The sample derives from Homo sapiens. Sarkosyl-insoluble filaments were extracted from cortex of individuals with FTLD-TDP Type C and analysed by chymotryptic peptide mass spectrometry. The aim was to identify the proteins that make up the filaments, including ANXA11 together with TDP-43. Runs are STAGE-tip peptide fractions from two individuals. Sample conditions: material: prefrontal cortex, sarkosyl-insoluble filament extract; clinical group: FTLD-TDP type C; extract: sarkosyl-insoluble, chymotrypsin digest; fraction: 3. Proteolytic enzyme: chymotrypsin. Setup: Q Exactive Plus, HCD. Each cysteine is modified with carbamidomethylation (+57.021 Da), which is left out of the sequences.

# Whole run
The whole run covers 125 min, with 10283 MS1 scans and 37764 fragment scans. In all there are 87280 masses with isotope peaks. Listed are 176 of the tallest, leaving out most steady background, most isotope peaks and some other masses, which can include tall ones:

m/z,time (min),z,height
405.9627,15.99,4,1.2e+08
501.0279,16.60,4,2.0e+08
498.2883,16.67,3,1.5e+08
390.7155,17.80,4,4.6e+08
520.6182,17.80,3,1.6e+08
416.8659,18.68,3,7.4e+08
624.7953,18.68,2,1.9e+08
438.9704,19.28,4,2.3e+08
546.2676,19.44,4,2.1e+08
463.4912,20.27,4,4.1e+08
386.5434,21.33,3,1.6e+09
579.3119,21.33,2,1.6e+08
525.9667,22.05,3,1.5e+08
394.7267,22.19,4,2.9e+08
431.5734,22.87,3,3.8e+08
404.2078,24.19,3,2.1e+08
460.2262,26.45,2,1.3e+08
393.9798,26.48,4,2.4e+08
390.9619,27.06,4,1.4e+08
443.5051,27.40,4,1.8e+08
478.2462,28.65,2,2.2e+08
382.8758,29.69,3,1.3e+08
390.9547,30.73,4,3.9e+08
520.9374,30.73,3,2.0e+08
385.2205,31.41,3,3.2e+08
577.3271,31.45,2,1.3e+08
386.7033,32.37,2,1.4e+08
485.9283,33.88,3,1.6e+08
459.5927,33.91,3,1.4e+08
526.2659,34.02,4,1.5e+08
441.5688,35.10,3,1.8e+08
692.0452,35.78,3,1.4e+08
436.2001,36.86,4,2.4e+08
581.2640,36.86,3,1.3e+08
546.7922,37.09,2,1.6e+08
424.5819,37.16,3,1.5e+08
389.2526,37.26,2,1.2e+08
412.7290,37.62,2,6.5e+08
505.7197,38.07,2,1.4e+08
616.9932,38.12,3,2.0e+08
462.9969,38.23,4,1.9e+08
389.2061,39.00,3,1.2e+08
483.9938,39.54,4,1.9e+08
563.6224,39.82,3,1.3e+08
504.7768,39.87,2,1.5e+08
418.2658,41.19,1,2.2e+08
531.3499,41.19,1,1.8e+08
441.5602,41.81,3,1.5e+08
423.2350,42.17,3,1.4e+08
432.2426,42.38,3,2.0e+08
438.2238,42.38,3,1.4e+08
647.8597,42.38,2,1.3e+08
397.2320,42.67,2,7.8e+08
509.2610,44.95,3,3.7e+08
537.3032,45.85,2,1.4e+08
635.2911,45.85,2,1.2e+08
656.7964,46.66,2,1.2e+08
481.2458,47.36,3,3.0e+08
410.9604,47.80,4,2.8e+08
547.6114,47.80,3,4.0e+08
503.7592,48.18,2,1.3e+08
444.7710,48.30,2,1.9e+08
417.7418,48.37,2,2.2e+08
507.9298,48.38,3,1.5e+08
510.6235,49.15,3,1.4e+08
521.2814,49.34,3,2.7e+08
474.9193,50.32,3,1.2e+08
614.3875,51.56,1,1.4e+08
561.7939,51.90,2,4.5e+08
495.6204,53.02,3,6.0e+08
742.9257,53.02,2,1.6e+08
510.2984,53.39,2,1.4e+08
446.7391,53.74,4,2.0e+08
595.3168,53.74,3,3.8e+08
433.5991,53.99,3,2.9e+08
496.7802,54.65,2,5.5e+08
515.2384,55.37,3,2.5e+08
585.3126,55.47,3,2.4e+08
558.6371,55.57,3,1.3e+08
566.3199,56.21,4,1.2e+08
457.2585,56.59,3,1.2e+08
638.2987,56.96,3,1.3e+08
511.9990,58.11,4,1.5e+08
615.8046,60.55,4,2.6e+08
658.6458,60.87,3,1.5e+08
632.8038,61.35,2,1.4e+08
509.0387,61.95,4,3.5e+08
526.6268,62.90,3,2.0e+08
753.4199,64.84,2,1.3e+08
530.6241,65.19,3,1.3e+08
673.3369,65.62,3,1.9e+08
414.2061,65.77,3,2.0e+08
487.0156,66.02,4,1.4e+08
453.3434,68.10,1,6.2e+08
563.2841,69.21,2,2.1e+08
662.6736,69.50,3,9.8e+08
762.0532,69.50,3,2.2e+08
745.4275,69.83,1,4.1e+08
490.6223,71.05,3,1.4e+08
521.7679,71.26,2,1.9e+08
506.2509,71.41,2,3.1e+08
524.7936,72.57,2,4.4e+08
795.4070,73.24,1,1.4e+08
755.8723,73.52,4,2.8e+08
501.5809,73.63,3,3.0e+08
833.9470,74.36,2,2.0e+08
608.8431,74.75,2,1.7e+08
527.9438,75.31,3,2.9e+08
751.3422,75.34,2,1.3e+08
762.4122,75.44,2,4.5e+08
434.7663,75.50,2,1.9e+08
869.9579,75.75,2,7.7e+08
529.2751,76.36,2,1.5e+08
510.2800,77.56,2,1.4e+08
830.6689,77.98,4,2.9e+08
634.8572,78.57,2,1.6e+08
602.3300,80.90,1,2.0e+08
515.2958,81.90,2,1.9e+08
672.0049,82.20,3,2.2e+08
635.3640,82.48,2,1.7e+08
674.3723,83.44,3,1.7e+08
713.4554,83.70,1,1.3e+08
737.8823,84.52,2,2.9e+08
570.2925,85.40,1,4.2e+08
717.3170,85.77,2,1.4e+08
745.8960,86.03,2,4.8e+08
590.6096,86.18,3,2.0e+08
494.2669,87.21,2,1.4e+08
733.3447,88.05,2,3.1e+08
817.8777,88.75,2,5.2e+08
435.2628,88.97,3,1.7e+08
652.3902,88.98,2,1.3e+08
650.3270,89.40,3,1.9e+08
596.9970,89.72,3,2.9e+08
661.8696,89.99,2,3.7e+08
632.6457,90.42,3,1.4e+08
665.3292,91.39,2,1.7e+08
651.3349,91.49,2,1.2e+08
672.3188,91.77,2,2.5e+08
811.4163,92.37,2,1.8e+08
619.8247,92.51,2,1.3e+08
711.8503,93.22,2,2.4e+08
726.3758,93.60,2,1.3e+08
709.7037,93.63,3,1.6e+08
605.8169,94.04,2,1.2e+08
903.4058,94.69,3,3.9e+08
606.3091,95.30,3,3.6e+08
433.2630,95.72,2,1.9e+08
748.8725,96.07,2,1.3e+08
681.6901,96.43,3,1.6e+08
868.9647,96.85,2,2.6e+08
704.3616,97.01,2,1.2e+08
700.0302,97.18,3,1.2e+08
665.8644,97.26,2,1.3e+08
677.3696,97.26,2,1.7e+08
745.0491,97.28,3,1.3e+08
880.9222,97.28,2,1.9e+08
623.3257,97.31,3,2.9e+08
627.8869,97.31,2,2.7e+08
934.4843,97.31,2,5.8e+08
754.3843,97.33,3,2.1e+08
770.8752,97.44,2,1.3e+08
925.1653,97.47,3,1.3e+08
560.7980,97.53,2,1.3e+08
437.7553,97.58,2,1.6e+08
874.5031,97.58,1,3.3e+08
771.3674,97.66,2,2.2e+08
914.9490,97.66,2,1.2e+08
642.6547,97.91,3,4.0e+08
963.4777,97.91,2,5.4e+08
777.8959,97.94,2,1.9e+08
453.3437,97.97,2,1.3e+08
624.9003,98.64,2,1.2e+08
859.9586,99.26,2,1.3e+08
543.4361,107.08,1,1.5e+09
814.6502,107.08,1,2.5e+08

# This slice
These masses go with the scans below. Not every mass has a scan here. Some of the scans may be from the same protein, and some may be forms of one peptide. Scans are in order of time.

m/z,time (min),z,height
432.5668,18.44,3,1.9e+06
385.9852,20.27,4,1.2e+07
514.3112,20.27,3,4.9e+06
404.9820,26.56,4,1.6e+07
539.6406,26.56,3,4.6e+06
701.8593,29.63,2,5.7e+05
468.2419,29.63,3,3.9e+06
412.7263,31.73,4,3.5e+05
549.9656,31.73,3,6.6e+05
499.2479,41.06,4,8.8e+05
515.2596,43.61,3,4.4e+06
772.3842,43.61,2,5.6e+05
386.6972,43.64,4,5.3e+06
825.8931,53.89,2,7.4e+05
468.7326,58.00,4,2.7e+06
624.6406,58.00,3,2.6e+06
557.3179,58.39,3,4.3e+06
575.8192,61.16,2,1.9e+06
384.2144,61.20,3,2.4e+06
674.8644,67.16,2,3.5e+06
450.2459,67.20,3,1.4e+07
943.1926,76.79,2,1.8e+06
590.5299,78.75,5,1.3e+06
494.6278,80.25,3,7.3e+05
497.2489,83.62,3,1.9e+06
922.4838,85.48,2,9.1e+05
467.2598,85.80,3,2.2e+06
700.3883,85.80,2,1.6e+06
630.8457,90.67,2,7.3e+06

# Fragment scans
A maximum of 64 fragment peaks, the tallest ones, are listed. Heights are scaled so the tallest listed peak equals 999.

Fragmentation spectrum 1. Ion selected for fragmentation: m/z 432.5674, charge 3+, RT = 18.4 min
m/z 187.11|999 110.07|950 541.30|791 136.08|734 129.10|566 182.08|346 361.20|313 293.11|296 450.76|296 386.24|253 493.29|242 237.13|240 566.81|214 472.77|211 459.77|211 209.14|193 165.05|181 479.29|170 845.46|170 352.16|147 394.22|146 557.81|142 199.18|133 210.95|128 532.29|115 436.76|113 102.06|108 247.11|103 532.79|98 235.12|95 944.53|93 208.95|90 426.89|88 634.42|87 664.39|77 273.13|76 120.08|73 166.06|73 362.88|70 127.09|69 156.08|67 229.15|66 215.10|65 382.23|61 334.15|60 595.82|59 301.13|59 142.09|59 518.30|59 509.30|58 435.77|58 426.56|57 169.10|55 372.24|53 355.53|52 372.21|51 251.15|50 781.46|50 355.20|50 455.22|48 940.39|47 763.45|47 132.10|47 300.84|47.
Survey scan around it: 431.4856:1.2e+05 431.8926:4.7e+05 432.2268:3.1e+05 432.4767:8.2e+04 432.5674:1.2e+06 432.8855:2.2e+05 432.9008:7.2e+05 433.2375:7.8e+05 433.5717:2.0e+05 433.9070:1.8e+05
Ions assigned: 187.11 (a2) | 110.07 (Imm-H) | 541.30 (y8²⁺) | 136.08 (Imm-Y) | 182.08 (y1) | 361.20 (y8³⁺) | 293.11 (y2-H2O) | 493.29 (b8²⁺) | 237.13 (int VH) | 472.77 (y7²⁺) | 209.14 (int VH-CO) | 845.46 (y6) | 352.16 (b3) | 394.22 (y9³⁺) | 557.81 (b9²⁺) | 532.29 (y8-H2O²⁺) | 102.06 (Imm-E) | 532.79 (y8-NH3²⁺) | 944.53 (y7) | 426.89 (parent-NH3³⁺) | 215.10 (b2) | 334.15 (b3-H2O) | 426.56 (parent-H2O³⁺) | 251.15 (int IH)
Assignment: DVHVKRIHEY (very strong)
From: Glycogen phosphorylase, brain form (PYGB, P11216)

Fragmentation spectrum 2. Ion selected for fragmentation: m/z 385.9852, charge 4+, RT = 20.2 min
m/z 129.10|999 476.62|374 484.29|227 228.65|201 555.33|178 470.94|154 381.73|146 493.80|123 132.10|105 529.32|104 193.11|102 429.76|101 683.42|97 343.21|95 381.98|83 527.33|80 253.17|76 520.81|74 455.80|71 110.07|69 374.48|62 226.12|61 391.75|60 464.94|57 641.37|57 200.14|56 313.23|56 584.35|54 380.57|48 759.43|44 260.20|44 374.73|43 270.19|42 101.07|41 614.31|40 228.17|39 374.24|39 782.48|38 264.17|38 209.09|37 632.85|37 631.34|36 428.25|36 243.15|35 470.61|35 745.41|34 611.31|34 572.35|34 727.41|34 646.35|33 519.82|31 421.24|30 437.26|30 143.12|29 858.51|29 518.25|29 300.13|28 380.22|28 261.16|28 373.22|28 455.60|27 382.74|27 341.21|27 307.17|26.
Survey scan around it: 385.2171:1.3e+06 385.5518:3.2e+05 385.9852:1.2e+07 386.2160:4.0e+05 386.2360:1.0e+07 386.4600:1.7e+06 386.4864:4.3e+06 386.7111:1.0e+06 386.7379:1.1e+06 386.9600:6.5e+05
Ions assigned: 476.62 (y12³⁺) | 484.29 (b4) | 555.33 (b5) | 381.73 (parent-NH3⁴⁺) | 493.80 (y8²⁺) | 132.10 (y1) | 529.32 (y9²⁺) | 193.11 (b3²⁺) | 429.76 (y7²⁺) | 683.42 (b6) | 381.98 (parent-NH3⁴⁺ 13C) | 527.33 (a5) | 253.17 (b2-NH3) | 520.81 (y9-NH3²⁺) | 455.80 (b8²⁺) | 391.75 (b7²⁺) | 641.37 (b11²⁺) | 200.14 (int AK) | 584.35 (b10²⁺) | 260.20 (y2) | 270.19 (b2) | 101.07 (Imm-Q) | 614.31 (y5-NH3) | 228.17 (int KV) | 374.24 (y3) | 782.48 (b7) | 632.85 (b11-NH3²⁺) | 631.34 (y5) | 243.15 (int NK) | 470.61 (b12³⁺) | 519.82 (b9²⁺) | 421.24 (y7-NH3²⁺) | 858.51 (y7) | 380.22 (y6²⁺) | 382.74 (b7-H2O²⁺) | 307.17 (y5-H2O²⁺)
Assignment: IRDVAKVKQENKL (very strong)
From: Glycogen phosphorylase, brain form (PYGB, P11216) (or a close relative)

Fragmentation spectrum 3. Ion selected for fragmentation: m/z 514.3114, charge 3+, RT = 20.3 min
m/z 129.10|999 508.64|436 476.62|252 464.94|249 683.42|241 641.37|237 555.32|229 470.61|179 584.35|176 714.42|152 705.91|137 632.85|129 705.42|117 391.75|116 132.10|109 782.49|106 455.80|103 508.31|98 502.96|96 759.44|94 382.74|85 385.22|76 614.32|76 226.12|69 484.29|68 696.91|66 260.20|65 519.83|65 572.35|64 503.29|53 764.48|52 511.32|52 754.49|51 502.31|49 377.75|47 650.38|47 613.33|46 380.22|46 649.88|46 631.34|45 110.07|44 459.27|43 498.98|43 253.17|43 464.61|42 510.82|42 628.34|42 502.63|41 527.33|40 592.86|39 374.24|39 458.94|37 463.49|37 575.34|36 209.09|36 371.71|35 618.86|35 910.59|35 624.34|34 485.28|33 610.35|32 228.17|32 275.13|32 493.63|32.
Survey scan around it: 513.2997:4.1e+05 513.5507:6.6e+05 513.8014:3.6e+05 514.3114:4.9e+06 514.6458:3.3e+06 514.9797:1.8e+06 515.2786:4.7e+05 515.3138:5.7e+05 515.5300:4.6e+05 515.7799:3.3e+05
The same neutral mass as scan 2, in a different charge state and at about the same time. Shared peaks include that scan's b10²⁺, b11²⁺, y1, y2, y3, y5, y6²⁺ and y12³⁺.
Ions assigned: 508.64 (parent-NH3³⁺) | 476.62 (y12³⁺) | 683.42 (b6) | 641.37 (b11²⁺) | 555.32 (b5) | 584.35 (b10²⁺) | 714.42 (y12²⁺) | 705.91 (y12-NH3²⁺) | 632.85 (b11-NH3²⁺) | 705.42 (b12²⁺) | 391.75 (b7²⁺) | 132.10 (y1) | 782.49 (b7) | 455.80 (b8²⁺) | 508.31 (parent-H2O³⁺) | 759.44 (y6) | 382.74 (b7-H2O²⁺) | 385.22 (b3) | 614.32 (y5-NH3) | 484.29 (b4) | 696.91 (b12-NH3²⁺) | 260.20 (y2) | 519.83 (b9²⁺) | 764.48 (b7-H2O) | 511.32 (b9-NH3²⁺) | 754.49 (a7) | 613.33 (y5-H2O) | 380.22 (y6²⁺) | 631.34 (y5) | 253.17 (b2-NH3) | 510.82 (b9-H2O²⁺) | 527.33 (a5) | 374.24 (y3) | 575.34 (b10-H2O²⁺) | 371.71 (y6-NH3²⁺) | 910.59 (b8) | 228.17 (int KV)
Assignment: IRDVAKVKQENKL (very strong)
From: Glycogen phosphorylase, brain form (PYGB, P11216) (or a close relative)

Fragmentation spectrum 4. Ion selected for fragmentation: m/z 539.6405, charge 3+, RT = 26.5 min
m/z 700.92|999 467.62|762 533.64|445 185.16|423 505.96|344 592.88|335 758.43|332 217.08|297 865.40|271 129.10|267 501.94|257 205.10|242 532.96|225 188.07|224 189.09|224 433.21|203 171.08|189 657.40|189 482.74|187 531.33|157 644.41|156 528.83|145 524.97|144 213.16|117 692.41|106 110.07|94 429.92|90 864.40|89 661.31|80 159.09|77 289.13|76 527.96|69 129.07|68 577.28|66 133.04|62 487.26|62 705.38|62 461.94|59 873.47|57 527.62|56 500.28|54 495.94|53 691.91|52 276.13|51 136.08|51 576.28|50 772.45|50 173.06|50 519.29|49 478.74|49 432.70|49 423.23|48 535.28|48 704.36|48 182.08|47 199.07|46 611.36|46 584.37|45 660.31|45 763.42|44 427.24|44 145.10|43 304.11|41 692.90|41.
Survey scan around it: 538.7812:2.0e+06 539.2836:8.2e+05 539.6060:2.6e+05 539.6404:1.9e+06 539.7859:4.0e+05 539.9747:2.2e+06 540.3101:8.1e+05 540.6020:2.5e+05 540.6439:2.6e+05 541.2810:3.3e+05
Ions assigned: 700.92 (y12²⁺) | 467.62 (y12³⁺) | 533.64 (parent-H2O³⁺) | 505.96 (y13³⁺) | 592.88 (y10²⁺) | 758.43 (y13²⁺) | 217.08 (b2) | 189.09 (a2) | 657.40 (y11²⁺) | 531.33 (y5) | 644.41 (y6) | 528.83 (y9²⁺) | 692.41 (y12-NH3²⁺) | 487.26 (b8²⁺) | 691.91 (y12-H2O²⁺) | 478.74 (b8-NH3²⁺) | 423.23 (b7²⁺) | 535.28 (b9-NH3²⁺) | 199.07 (b2-H2O) | 584.37 (y10-NH3²⁺) | 304.11 (b3)
Assignment: TDSEKRKQISVRGL (very strong)
From: Glycogen phosphorylase, brain form (PYGB, P11216)

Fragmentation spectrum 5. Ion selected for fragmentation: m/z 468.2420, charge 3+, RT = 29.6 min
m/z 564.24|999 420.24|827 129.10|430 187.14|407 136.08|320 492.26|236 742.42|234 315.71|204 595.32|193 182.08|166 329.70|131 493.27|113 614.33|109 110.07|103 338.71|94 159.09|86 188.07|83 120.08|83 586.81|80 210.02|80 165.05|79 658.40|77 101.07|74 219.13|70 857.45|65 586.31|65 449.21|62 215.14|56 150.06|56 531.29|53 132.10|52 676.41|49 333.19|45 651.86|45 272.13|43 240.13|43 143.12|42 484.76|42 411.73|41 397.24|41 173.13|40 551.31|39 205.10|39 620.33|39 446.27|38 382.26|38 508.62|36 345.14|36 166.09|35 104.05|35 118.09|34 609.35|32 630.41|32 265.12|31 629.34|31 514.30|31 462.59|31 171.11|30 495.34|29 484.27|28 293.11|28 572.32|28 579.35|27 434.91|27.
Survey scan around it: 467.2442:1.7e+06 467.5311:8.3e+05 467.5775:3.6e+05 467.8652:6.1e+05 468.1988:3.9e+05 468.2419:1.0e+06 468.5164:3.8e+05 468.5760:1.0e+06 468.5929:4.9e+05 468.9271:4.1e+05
Ions assigned: 564.24 (b4) | 420.24 (y6²⁺) | 136.08 (Imm-Y) | 742.42 (y5) | 182.08 (y1) | 614.33 (y4) | 658.40 (int PKRIY) | 449.21 (b3) | 272.13 (int RD) | 620.33 (y9²⁺) | 382.26 (int PKR) | 345.14 (y2) | 265.12 (a2) | 495.34 (int PKRI) | 293.11 (b2)
Assignment: YERDPKRIYY (very strong)
From: Glycogen phosphorylase, brain form (PYGB, P11216)

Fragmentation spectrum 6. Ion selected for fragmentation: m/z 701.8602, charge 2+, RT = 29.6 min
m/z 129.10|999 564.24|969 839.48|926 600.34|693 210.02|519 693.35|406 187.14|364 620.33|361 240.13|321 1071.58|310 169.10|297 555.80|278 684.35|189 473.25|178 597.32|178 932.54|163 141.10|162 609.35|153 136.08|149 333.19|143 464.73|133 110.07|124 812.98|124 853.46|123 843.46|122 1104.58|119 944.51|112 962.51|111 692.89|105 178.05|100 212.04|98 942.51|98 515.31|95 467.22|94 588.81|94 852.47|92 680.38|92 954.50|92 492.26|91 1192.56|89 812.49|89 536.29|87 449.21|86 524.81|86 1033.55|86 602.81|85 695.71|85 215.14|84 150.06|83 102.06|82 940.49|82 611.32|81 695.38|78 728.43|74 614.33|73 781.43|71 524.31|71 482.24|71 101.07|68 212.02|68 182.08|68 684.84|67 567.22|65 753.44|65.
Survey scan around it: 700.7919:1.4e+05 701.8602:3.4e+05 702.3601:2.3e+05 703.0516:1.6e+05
The same neutral mass as scan 5, in a different charge state and at about the same time. Recurring here: that scan's b3, b4, y1, y4 and y9²⁺.
Ions assigned: 564.24 (b4) | 839.48 (y6) | 693.35 (parent-NH3²⁺) | 620.33 (y9²⁺) | 555.80 (y8²⁺) | 473.25 (b7²⁺) | 136.08 (Imm-Y) | 464.73 (b7-NH3²⁺) | 954.50 (y7) | 449.21 (b3) | 602.81 (b9-NH3²⁺) | 102.06 (Imm-E) | 611.32 (b9²⁺) | 614.33 (y4) | 182.08 (y1)
Assignment: YERDPKRIYY (very strong)
From: Glycogen phosphorylase, brain form (PYGB, P11216)

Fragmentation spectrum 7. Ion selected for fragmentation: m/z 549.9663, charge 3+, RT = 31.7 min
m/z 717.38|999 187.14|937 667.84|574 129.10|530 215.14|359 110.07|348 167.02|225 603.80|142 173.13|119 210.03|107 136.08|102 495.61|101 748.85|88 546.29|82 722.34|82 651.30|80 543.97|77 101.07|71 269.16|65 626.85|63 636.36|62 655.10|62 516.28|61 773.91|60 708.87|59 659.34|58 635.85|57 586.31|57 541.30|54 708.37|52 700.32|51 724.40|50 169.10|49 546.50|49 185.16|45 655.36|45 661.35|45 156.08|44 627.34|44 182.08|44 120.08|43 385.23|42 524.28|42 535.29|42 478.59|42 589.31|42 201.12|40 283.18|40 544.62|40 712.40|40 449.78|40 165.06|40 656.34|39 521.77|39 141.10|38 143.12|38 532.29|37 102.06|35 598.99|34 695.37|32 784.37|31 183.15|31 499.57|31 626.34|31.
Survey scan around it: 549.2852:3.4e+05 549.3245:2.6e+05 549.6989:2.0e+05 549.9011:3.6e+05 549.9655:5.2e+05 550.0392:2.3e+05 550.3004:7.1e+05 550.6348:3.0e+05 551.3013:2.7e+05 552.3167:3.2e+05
Ions assigned: 717.38 (y12²⁺) | 187.14 (a2) | 667.84 (y11²⁺) | 215.14 (b2) | 603.80 (y10²⁺) | 136.08 (Imm-Y) | 546.29 (y9²⁺) | 722.34 (y6) | 651.30 (y5) | 543.97 (parent-H2O³⁺) | 516.28 (y13³⁺) | 773.91 (y13²⁺) | 708.87 (y12-NH3²⁺) | 659.34 (y11-NH3²⁺) | 541.30 (b10-NH3²⁺) | 708.37 (y12-H2O²⁺) | 182.08 (y1) | 478.59 (y12³⁺)
Assignment: TLVKDRNVATPRDY (very strong)
From: Glycogen phosphorylase, brain form (PYGB, P11216) (or a close relative)

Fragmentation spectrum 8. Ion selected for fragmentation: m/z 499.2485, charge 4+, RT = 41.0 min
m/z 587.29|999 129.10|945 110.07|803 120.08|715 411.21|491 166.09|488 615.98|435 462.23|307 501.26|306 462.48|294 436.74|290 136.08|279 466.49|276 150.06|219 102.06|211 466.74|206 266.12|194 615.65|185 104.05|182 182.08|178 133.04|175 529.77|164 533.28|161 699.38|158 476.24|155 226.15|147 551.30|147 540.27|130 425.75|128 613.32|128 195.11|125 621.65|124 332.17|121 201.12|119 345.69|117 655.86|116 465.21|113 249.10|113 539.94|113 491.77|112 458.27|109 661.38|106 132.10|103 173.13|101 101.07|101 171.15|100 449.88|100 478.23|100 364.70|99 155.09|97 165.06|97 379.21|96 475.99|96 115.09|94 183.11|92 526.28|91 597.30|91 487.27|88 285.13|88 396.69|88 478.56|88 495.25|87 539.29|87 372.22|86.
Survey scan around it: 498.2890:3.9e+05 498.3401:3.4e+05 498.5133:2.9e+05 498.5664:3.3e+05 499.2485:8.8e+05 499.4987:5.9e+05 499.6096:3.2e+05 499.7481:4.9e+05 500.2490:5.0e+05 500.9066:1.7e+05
Ions assigned: 587.29 (b10²⁺) | 411.21 (y6²⁺) | 501.26 (b8²⁺) | 436.74 (b7²⁺) | 150.06 (y1) | 102.06 (Imm-E) | 615.65 (b15³⁺) | 104.05 (Imm-M) | 133.04 (Imm-C(cam)) | 529.77 (b9²⁺) | 540.27 (b13³⁺ 13C) | 613.32 (b5-NH3) | 539.94 (b13³⁺) | 661.38 (y5) | 372.22 (b6²⁺)
Assignment: RRMSVIEEGDCKRINM (very strong)
From: Glycogen phosphorylase, brain form (PYGB, P11216)

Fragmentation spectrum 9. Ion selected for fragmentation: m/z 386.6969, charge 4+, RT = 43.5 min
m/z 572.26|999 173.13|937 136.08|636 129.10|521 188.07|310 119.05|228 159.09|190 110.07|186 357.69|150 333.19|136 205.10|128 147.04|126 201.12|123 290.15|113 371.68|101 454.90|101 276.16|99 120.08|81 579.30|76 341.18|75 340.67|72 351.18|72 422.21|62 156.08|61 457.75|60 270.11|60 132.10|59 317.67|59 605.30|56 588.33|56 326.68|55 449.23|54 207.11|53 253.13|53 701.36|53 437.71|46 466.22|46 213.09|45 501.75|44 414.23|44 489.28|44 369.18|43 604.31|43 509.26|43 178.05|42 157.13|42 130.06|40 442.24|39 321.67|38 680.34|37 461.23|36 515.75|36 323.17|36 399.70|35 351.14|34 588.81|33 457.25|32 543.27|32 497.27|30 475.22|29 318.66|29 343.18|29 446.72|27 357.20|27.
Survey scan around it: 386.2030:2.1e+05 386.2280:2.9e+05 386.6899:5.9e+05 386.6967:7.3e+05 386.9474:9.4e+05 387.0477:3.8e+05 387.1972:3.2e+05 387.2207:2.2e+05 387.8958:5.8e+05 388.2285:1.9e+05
Ions assigned: 136.08 (Imm-Y) | 159.09 (Imm-W) | 110.07 (Imm-H) | 333.19 (y2) | 205.10 (y1) | 371.68 (b6²⁺) | 351.18 (y6²⁺) | 422.21 (b7²⁺) | 270.11 (int PDG) | 605.30 (b5) | 701.36 (y6) | 489.28 (y4) | 369.18 (int PDGV) | 604.31 (y5) | 461.23 (y8-H2O²⁺) | 497.27 (int PDGVK)
Assignment: YGRVEHTPDGVKW (very strong)
From: Glycogen phosphorylase, brain form (PYGB, P11216)

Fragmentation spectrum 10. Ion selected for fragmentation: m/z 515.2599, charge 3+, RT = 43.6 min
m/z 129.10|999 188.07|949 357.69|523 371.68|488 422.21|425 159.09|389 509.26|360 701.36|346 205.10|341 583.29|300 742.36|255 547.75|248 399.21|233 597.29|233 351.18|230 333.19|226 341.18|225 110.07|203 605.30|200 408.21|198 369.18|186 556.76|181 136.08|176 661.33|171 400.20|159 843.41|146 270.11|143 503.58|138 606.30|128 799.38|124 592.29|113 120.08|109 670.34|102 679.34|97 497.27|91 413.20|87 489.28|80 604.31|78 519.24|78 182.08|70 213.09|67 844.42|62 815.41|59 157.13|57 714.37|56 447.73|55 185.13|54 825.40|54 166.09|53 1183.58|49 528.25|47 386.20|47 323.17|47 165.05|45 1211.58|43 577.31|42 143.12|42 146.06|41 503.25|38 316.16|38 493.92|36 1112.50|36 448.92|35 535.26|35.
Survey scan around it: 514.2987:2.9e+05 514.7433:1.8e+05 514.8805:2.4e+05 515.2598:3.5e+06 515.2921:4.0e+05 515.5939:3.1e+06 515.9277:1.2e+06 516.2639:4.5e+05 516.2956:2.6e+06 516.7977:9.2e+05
The same neutral mass as scan 9, at another charge and at about the same time. Shared peaks include scan 9's b6²⁺, b7²⁺, y1, y2, y4, y5, y6 and y6²⁺.
Ions assigned: 371.68 (b6²⁺) | 422.21 (b7²⁺) | 159.09 (Imm-W) | 509.26 (parent-H2O³⁺) | 701.36 (y6) | 205.10 (y1) | 742.36 (b6) | 547.75 (b10-H2O²⁺) | 597.29 (b11-H2O²⁺) | 351.18 (y6²⁺) | 333.19 (y2) | 110.07 (Imm-H) | 605.30 (b5) | 369.18 (int PDGV) | 556.76 (b10²⁺) | 136.08 (Imm-Y) | 661.33 (b12-H2O²⁺) | 843.41 (b7) | 270.11 (int PDG) | 606.30 (b11²⁺) | 670.34 (b12²⁺) | 497.27 (int PDGVK) | 413.20 (b7-H2O²⁺) | 489.28 (y4) | 604.31 (y5) | 519.24 (b9-H2O²⁺) | 213.09 (int PD) | 815.41 (a7) | 714.37 (a6) | 825.40 (b7-H2O) | 1183.58 (a11) | 528.25 (b9²⁺) | 1211.58 (b11) | 577.31 (a5) | 316.16 (y2-NH3)
Assignment: YGRVEHTPDGVKW (very strong)
From: Glycogen phosphorylase, brain form (PYGB, P11216)

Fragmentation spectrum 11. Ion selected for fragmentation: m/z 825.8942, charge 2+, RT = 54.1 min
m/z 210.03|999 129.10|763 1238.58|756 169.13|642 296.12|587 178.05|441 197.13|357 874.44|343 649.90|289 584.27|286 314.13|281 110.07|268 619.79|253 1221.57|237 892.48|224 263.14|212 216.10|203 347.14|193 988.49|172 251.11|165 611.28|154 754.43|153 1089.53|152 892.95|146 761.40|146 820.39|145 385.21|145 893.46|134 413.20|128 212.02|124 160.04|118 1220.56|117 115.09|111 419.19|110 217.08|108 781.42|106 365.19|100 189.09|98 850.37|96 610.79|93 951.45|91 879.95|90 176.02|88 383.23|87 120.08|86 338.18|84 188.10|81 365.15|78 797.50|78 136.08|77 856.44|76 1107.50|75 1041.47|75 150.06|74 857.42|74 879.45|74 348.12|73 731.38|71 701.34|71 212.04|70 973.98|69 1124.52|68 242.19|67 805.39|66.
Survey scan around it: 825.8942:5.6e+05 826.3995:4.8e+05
Ions assigned: 1238.58 (y11) | 296.12 (b3-H2O) | 314.13 (b3) | 619.79 (y11²⁺) | 1221.57 (y11-NH3) | 347.14 (y3-H2O) | 251.11 (y2) | 611.28 (y11-NH3²⁺) | 385.21 (a4) | 413.20 (b4) | 217.08 (b2) | 189.09 (a2) | 610.79 (y11-H2O²⁺) | 365.15 (y3) | 136.08 (Imm-Y) | 150.06 (y1) | 348.12 (y3-NH3)
Assignment: DTPVPGYKNNTVNTM (strong)
From: Glycogen phosphorylase, brain form (PYGB, P11216)

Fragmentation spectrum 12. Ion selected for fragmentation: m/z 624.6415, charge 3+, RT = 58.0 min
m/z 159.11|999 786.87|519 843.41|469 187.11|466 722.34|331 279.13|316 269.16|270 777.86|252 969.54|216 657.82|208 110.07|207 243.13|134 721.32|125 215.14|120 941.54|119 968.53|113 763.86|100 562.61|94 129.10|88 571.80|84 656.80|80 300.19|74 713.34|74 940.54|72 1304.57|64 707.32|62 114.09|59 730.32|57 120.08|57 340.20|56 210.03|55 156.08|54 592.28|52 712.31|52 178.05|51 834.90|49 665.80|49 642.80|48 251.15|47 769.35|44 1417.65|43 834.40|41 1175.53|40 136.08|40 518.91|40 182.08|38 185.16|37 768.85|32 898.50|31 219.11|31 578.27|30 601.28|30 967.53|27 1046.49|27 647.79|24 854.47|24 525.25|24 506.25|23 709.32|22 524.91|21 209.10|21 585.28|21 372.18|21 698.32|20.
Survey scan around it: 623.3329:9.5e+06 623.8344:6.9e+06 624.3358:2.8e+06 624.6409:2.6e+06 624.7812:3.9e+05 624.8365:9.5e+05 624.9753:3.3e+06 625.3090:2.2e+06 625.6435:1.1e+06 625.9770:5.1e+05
Ions assigned: 159.11 (a2) | 786.87 (y13²⁺) | 843.41 (y14²⁺) | 187.11 (b2) | 722.34 (y12²⁺) | 269.16 (y2) | 777.86 (y13-H2O²⁺) | 657.82 (y11²⁺) | 110.07 (Imm-H) | 243.13 (int IE) | 215.14 (int IE-CO) | 562.61 (y14³⁺) | 571.80 (y9²⁺) | 300.19 (b3) | 713.34 (y12-H2O²⁺) | 114.09 (y1-H2O) | 730.32 (b7) | 340.20 (y3) | 712.31 (b7-H2O) | 834.90 (y14-NH3²⁺) | 251.15 (y2-H2O) | 834.40 (y14-H2O²⁺) | 854.47 (y7) | 525.25 (y13³⁺ 13C) | 524.91 (y13³⁺) | 209.10 (int AH) | 585.28 (y5) | 372.18 (int IEE)
Assignment: SVIEEGDCKRINMAHL (very strong)
From: Glycogen phosphorylase, brain form (PYGB, P11216)

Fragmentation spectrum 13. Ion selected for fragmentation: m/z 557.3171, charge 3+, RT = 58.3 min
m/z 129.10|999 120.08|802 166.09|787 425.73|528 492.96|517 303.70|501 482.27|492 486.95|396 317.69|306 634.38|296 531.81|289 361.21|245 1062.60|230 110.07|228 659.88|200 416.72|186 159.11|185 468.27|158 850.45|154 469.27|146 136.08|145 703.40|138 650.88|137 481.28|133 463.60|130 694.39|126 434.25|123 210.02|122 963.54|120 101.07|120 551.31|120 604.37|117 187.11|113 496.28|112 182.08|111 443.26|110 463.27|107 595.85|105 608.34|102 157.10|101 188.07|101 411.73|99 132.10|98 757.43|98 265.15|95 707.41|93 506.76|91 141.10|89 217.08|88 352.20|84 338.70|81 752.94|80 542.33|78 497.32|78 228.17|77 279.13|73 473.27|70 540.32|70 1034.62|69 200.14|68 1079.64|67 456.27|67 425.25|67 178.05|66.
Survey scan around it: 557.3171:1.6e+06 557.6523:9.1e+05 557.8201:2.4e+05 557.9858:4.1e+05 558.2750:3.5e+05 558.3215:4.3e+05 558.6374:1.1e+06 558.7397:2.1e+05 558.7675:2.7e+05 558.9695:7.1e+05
Ions assigned: 129.10 (a2) | 120.08 (Imm-F) | 166.09 (y1) | 425.73 (b8²⁺) | 482.27 (b9²⁺) | 317.69 (b6²⁺) | 634.38 (b6) | 531.81 (b10²⁺) | 361.21 (b7²⁺) | 1062.60 (b10) | 110.07 (Imm-H) | 659.88 (b12²⁺) | 416.72 (b8-H2O²⁺) | 159.11 (int SV-CO) | 850.45 (b8) | 703.40 (b13²⁺) | 650.88 (b12-H2O²⁺) | 694.39 (b13-H2O²⁺) | 963.54 (b9) | 101.07 (Imm-Q) | 551.31 (parent-H2O³⁺) | 187.11 (int SV) | 443.26 (int VKQS) | 595.85 (b11²⁺) | 608.34 (y5) | 157.10 (b2) | 757.43 (y13²⁺) | 265.15 (y2) | 707.41 (y6) | 217.08 (int SE) | 352.20 (b7-H2O²⁺) | 752.94 (b14²⁺) | 497.32 (b5) | 228.17 (int VK) | 473.27 (b9-H2O²⁺) | 1034.62 (a10) | 200.14 (a3)
Assignment: GVARIHSEIVKQSVF (very strong)
From: Glycogen phosphorylase, brain form (PYGB, P11216)

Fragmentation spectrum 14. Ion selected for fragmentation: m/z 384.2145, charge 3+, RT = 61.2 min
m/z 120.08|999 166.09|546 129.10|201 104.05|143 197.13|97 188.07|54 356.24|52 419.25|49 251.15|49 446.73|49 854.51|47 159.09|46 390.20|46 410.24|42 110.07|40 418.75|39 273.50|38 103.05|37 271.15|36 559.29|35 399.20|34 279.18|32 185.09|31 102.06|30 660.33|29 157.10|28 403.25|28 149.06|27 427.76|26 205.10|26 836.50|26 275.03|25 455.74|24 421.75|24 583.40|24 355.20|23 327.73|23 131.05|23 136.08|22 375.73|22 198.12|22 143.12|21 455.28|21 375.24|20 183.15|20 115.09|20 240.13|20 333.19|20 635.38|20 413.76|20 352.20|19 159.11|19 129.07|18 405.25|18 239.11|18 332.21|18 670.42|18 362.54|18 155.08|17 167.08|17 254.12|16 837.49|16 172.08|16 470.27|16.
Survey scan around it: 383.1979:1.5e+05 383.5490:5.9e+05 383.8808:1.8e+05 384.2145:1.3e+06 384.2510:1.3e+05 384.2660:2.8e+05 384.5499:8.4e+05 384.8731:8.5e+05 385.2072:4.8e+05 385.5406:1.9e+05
Ions assigned: 120.08 (Imm-F) | 166.09 (y1) | 104.05 (Imm-M) | 419.25 (b8-NH3²⁺) | 854.51 (b8) | 418.75 (b8-H2O²⁺) | 185.09 (int PS) | 157.10 (int PS-CO) | 427.76 (b8²⁺) | 836.50 (b8-H2O) | 583.40 (b5) | 375.73 (b7-NH3²⁺) | 375.24 (b7-H2O²⁺) | 332.21 (b6-NH3²⁺) | 167.08 (int PS-H2O) | 837.49 (b8-NH3)
Assignment: KVKINPSSMF (strong)
From: Glycogen phosphorylase, brain form (PYGB, P11216) (or a close relative)

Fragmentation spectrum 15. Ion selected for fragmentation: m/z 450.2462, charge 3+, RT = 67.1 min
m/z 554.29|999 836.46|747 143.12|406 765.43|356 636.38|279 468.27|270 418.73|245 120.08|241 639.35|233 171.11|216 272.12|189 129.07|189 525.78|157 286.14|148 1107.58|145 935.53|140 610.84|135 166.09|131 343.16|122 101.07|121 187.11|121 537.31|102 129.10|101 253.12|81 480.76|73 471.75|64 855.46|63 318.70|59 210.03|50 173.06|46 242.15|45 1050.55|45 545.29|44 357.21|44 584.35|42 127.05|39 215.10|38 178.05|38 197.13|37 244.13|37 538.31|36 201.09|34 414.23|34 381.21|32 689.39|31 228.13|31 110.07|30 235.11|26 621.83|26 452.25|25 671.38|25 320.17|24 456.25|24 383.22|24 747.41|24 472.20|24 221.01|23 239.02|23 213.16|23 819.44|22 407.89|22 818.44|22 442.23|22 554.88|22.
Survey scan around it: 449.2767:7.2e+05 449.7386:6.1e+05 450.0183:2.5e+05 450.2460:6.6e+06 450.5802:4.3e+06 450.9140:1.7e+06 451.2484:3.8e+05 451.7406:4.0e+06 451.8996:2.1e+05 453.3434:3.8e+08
Ions assigned: 554.29 (y10²⁺) | 836.46 (y7) | 143.12 (int GL-CO) | 765.43 (y6) | 636.38 (y5) | 468.27 (y8²⁺) | 418.73 (y7²⁺) | 120.08 (Imm-F) | 639.35 (y12²⁺) | 171.11 (int GL) | 272.12 (int GDV) | 129.07 (b2) | 525.78 (y9²⁺) | 286.14 (int LGD) | 1107.58 (y10) | 935.53 (y8) | 610.84 (y11²⁺) | 166.09 (y1) | 343.16 (int GLGD) | 101.07 (a2) | 187.11 (int DV-CO) | 537.31 (y4) | 253.12 (y2) | 318.70 (y5²⁺) | 173.06 (int GD) | 242.15 (b3) | 545.29 (y10-H2O²⁺) | 215.10 (int DV) | 201.09 (int AE) | 381.21 (y3) | 228.13 (int GLG) | 235.11 (y2-H2O) | 383.22 (y6²⁺) | 747.41 (y6-H2O) | 819.44 (y7-NH3)
Assignment: AGLGDVAEVRKSF (very strong)
From: Glycogen phosphorylase, brain form (PYGB, P11216)

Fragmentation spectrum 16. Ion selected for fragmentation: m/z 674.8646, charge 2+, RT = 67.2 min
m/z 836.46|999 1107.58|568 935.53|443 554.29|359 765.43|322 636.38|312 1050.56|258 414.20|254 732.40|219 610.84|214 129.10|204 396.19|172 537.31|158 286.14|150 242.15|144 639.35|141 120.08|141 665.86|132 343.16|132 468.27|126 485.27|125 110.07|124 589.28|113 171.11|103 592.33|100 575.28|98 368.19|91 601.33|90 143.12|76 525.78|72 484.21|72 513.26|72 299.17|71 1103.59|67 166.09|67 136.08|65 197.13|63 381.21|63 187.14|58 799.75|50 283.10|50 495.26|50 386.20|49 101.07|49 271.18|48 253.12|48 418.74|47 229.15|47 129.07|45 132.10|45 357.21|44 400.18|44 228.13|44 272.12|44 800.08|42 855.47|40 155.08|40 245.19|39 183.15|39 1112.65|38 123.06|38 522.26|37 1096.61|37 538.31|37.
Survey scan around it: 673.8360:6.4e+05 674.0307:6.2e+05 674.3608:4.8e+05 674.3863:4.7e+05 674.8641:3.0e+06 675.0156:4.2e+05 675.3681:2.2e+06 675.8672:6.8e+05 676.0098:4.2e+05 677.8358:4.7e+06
The same neutral mass as scan 15, in a different charge state and at about the same time. Shared peaks include that scan's y7²⁺, y8, y8²⁺, y9²⁺, y10, y10²⁺, y11²⁺ and y12²⁺.
Ions assigned: 836.46 (y7) | 1107.58 (y10) | 935.53 (y8) | 554.29 (y10²⁺) | 765.43 (y6) | 636.38 (y5) | 1050.56 (y9) | 414.20 (b5) | 610.84 (y11²⁺) | 396.19 (b5-H2O) | 537.31 (y4) | 286.14 (int LGD) | 242.15 (b3) | 639.35 (y12²⁺) | 120.08 (Imm-F) | 665.86 (parent-H2O²⁺) | 343.16 (int GLGD) | 468.27 (y8²⁺) | 485.27 (a6) | 171.11 (int GL) | 592.33 (b12²⁺) | 143.12 (int GL-CO) | 525.78 (y9²⁺) | 513.26 (b6) | 299.17 (b4) | 166.09 (y1) | 381.21 (y3) | 495.26 (b6-H2O) | 386.20 (a5) | 101.07 (a2) | 271.18 (a4) | 253.12 (y2) | 418.74 (y7²⁺) | 129.07 (b2) | 228.13 (int GLG) | 272.12 (int GDV) | 1096.61 (b11)
Assignment: AGLGDVAEVRKSF (very strong)
From: Glycogen phosphorylase, brain form (PYGB, P11216)

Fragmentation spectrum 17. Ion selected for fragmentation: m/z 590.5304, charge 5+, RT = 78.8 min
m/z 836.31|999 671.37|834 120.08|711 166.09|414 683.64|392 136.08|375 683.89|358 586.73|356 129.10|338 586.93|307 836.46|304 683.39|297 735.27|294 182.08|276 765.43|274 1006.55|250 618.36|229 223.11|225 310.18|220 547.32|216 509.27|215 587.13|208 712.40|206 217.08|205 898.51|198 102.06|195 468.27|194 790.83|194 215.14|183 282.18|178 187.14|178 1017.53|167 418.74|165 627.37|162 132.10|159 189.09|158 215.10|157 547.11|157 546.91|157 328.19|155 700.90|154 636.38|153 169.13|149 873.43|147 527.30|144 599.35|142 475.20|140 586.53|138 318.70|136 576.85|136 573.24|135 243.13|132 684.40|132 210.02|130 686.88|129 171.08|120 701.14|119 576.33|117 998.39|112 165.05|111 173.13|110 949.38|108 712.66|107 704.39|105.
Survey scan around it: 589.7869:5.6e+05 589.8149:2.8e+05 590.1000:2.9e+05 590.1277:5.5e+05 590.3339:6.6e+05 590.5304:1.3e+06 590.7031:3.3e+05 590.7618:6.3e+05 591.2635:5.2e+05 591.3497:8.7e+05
Ions assigned: 671.37 (b19³⁺) | 120.08 (Imm-F) | 166.09 (y1) | 586.73 (parent-NH3⁵⁺) | 586.93 (parent-NH3⁵⁺ 13C) | 836.46 (y7) | 765.43 (y6) | 1006.55 (b19²⁺) | 547.32 (y25⁵⁺ 13C2) | 587.13 (parent-NH3⁵⁺ 13C2) | 217.08 (b2) | 102.06 (Imm-E) | 468.27 (y8²⁺) | 418.74 (y7²⁺) | 189.09 (a2) | 547.11 (y25⁵⁺ 13C) | 546.91 (y25⁵⁺) | 636.38 (y5) | 586.53 (parent-H2O⁵⁺) | 318.70 (y5²⁺) | 576.33 (b16³⁺) | 704.39 (b20³⁺)
Assignment: TDSEKRKQISVRGLAGLGDVAEVRKSF with an M+2 precursor (strong)
From: Glycogen phosphorylase, brain form (PYGB, P11216)

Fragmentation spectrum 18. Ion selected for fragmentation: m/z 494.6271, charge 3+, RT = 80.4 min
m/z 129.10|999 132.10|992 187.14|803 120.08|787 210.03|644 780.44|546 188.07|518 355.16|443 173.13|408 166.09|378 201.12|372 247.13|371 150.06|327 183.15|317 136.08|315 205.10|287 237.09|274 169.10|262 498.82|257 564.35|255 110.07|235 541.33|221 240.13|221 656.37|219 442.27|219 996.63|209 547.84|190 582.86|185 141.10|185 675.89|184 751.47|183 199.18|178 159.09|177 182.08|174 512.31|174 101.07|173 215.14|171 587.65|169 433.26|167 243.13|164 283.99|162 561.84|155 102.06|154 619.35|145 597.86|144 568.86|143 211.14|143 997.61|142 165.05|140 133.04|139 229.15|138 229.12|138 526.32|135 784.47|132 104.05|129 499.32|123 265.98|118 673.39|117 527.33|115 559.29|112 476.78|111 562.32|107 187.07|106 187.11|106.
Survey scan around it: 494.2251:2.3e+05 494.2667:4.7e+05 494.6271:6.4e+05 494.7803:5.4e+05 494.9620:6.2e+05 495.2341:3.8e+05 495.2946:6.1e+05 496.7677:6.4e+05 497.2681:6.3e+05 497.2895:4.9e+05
Ions assigned: 132.10 (y1) | 120.08 (b2-NH3²⁺) | 355.16 (int PAAD) | 247.13 (y2) | 498.82 (b9²⁺) | 240.13 (int PAA) | 656.37 (b6) | 442.27 (b8²⁺) | 996.63 (b9) | 582.86 (b11²⁺) | 675.89 (b13²⁺) | 433.26 (b8-H2O²⁺) | 102.06 (Imm-E) | 229.12 (y2-H2O) | 784.47 (b7) | 527.33 (b5)
Assignment: RVSLAEKVIPAADL (very strong)
From: Glycogen phosphorylase, brain form (PYGB, P11216) (or a close relative)

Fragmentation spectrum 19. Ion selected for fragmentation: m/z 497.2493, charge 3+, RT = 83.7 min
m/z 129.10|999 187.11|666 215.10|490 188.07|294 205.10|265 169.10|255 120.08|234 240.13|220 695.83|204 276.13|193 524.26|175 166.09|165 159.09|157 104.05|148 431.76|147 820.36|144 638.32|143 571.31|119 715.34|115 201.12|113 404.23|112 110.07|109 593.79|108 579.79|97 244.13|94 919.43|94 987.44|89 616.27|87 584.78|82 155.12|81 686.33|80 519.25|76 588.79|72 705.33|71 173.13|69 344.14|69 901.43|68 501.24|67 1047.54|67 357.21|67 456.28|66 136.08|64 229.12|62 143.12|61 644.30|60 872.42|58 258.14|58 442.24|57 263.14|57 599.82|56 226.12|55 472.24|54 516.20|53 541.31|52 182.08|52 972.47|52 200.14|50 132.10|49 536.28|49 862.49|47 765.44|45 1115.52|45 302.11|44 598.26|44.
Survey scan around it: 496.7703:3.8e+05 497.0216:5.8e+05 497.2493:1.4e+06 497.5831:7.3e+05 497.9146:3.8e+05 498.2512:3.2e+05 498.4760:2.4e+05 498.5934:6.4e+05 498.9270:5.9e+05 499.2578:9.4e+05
Ions assigned: 187.11 (a2) | 215.10 (b2) | 205.10 (y1) | 240.13 (int EK-H2O) | 695.83 (y11²⁺) | 276.13 (y2) | 524.26 (y8²⁺) | 159.09 (Imm-W) | 820.36 (y6) | 638.32 (y10²⁺) | 571.31 (b5) | 201.12 (int VE-CO) | 404.23 (y3) | 579.79 (y9-H2O²⁺) | 244.13 (int DK) | 919.43 (y7) | 519.25 (y4) | 588.79 (y9²⁺) | 705.33 (y5) | 344.14 (int DVE) | 501.24 (y4-H2O) | 1047.54 (y8) | 357.21 (int VEK) | 456.28 (int VEKV) | 229.12 (int VE) | 258.14 (int EK) | 472.24 (int DVEK) | 200.14 (int KA) | 302.11 (int DW)
Assignment: VDVEKVDWDKAW (very strong)
From: Glycogen phosphorylase, brain form (PYGB, P11216)

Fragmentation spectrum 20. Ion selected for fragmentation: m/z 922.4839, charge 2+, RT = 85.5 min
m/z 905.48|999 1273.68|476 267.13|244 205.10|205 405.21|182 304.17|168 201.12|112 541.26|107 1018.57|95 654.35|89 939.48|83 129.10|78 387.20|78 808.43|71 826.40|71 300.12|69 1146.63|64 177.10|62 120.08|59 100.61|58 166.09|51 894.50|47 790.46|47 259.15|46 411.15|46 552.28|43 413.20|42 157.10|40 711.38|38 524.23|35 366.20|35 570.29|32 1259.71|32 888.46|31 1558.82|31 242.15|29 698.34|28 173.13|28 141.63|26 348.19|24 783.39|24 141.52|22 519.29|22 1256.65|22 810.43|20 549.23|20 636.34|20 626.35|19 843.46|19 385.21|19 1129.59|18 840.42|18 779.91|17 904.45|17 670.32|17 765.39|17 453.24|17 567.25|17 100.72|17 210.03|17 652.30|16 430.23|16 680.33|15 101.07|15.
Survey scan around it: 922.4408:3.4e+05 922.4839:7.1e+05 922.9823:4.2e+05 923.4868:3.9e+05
Ions assigned: 905.48 (y8) | 541.26 (int PSDLQ) | 1018.57 (y9) | 654.35 (int PSDLQI) | 939.48 (b9) | 129.10 (a2) | 387.20 (y3) | 808.43 (y7) | 826.40 (b8) | 300.12 (int PSD) | 1146.63 (y10) | 413.20 (int VEPS) | 157.10 (b2) | 711.38 (y6) | 1259.71 (y11) | 888.46 (y8-NH3) | 1558.82 (y14) | 242.15 (int LQ) | 698.34 (b7) | 519.29 (int PPPNI) | 1129.59 (y10-NH3) | 779.91 (y14²⁺) | 453.24 (y8²⁺) | 567.25 (b6-H2O) | 680.33 (b7-H2O) | 101.07 (Imm-Q)
Assignment: GVEPSDLQIPPPNIPRD (very strong)
From: Glycogen phosphorylase, brain form (PYGB, P11216)

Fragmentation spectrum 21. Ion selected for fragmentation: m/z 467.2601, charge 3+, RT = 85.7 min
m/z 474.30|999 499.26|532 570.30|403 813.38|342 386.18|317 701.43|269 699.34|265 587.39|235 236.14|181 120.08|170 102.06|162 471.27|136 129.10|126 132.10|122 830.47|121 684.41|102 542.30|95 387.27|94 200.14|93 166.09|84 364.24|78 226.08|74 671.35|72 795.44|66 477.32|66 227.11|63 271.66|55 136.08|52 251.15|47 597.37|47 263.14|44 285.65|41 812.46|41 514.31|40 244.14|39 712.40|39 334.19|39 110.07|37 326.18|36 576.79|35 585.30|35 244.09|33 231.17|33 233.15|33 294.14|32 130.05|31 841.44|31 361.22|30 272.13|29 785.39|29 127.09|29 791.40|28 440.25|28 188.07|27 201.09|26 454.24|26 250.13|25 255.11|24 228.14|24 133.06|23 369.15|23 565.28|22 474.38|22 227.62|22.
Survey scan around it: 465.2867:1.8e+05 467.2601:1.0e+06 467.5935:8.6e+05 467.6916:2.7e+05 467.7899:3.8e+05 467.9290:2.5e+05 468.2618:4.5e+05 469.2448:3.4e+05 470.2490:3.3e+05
Ions assigned: 474.30 (y4) | 499.26 (b4) | 570.30 (b5) | 386.18 (b3) | 701.43 (y6) | 699.34 (b6) | 587.39 (y5) | 102.06 (Imm-E) | 471.27 (a4) | 132.10 (y1) | 830.47 (y7) | 684.41 (y6-NH3) | 542.30 (a5) | 387.27 (y3) | 200.14 (int NL-CO) | 226.08 (int EN-H2O) | 671.35 (a6) | 285.65 (b5²⁺) | 812.46 (y7-H2O) | 244.14 (a2) | 576.79 (b10-NH3²⁺) | 585.30 (b10²⁺) | 244.09 (int EN) | 231.17 (y2) | 272.13 (b2) | 201.09 (int AE) | 250.13 (b4²⁺) | 255.11 (b2-NH3) | 228.14 (int NL) | 369.15 (b3-NH3)
Assignment: DRNLAENISRVL (very strong)
From: Glycogen phosphorylase, brain form (PYGB, P11216) (or a close relative)

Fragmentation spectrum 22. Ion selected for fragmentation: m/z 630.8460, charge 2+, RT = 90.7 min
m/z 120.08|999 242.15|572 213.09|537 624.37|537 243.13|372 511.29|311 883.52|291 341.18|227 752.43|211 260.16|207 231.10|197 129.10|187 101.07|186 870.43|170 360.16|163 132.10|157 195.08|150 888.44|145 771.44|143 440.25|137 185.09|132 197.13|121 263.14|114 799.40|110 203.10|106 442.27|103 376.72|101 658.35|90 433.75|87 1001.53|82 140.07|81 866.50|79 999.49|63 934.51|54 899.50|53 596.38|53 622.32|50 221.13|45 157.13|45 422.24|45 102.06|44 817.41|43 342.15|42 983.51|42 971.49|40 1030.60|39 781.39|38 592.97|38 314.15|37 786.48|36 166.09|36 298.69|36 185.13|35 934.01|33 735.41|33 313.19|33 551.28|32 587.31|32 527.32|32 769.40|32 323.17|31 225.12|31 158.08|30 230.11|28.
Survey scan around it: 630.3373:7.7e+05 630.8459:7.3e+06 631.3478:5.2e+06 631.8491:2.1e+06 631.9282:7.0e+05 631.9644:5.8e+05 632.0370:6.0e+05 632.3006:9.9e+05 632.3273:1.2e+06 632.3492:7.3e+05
Ions assigned: 120.08 (Imm-F) | 242.15 (y2-H2O) | 213.09 (b2-H2O) | 624.37 (int PDKVAI) | 243.13 (y2-NH3) | 511.29 (int PDKVA) | 883.52 (y8) | 341.18 (int PDK) | 260.16 (y2) | 231.10 (b2) | 101.07 (Imm-Q) | 870.43 (b8-H2O) | 360.16 (b3-H2O) | 132.10 (y1) | 888.44 (b8) | 440.25 (int PDKV) | 799.40 (b7-H2O) | 203.10 (a2) | 442.27 (y8²⁺) | 433.75 (y8-NH3²⁺) | 1001.53 (b9) | 866.50 (y8-NH3) | 157.13 (int AI-CO) | 102.06 (a1) | 817.41 (b7) | 983.51 (b9-H2O) | 1030.60 (y9) | 786.48 (y7) | 185.13 (int AI) | 313.19 (int AIQ)
Assignment: ETFPDKVAIQL (very strong)
From: Glycogen phosphorylase, brain form (PYGB, P11216)

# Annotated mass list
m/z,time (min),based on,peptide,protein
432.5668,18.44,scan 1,DVHVKRIHEY,PYGB
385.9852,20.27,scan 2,IRDVAKVKQENKL,PYGB (or a close relative)
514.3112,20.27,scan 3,IRDVAKVKQENKL,PYGB (or a close relative)
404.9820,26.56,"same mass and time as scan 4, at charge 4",TDSEKRKQISVRGL,PYGB
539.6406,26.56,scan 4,TDSEKRKQISVRGL,PYGB
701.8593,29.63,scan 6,YERDPKRIYY,PYGB
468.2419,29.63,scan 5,YERDPKRIYY,PYGB
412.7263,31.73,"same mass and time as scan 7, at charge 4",TLVKDRNVATPRDY,PYGB (or a close relative)
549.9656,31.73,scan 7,TLVKDRNVATPRDY,PYGB (or a close relative)
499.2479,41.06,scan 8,RRMSVIEEGDCKRINM,PYGB
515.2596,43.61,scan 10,YGRVEHTPDGVKW,PYGB
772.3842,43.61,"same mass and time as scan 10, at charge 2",YGRVEHTPDGVKW,PYGB
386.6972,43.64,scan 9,YGRVEHTPDGVKW,PYGB
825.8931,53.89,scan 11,DTPVPGYKNNTVNTM,PYGB
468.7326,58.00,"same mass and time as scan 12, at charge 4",SVIEEGDCKRINMAHL,PYGB
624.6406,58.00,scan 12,SVIEEGDCKRINMAHL,PYGB
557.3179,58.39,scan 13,GVARIHSEIVKQSVF,PYGB
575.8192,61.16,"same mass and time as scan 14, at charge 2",KVKINPSSMF,PYGB (or a close relative)
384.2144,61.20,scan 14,KVKINPSSMF,PYGB (or a close relative)
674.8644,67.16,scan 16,AGLGDVAEVRKSF,PYGB
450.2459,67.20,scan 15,AGLGDVAEVRKSF,PYGB
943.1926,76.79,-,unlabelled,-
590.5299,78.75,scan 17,TDSEKRKQISVRGLAGLGDVAEVRKSF with an M+2 precursor,PYGB
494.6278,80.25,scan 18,RVSLAEKVIPAADL,PYGB (or a close relative)
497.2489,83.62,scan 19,VDVEKVDWDKAW,PYGB
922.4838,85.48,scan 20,GVEPSDLQIPPPNIPRD,PYGB
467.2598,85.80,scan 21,DRNLAENISRVL,PYGB (or a close relative)
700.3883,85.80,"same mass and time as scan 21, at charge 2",DRNLAENISRVL,PYGB (or a close relative)
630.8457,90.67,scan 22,ETFPDKVAIQL,PYGB

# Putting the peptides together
- Scans 1, 2, 3, 4, 5, 6, 7, 8, 9, 10, 11, 12, 13, 14, 15, 16, 17, 18, 19, 20, 21 and 22: 18 peptides of Glycogen phosphorylase, brain form (PYGB, P11216). These scans cover residues 6-32, 39-52, 76-85, 204-216, 228-242, 269-280, 328-338, 355-366, 427-445, 455-469, 532-544, 555-574, 650-663 and 827-843 of its 843 residues. 5 of the peptides could also come from a close relative.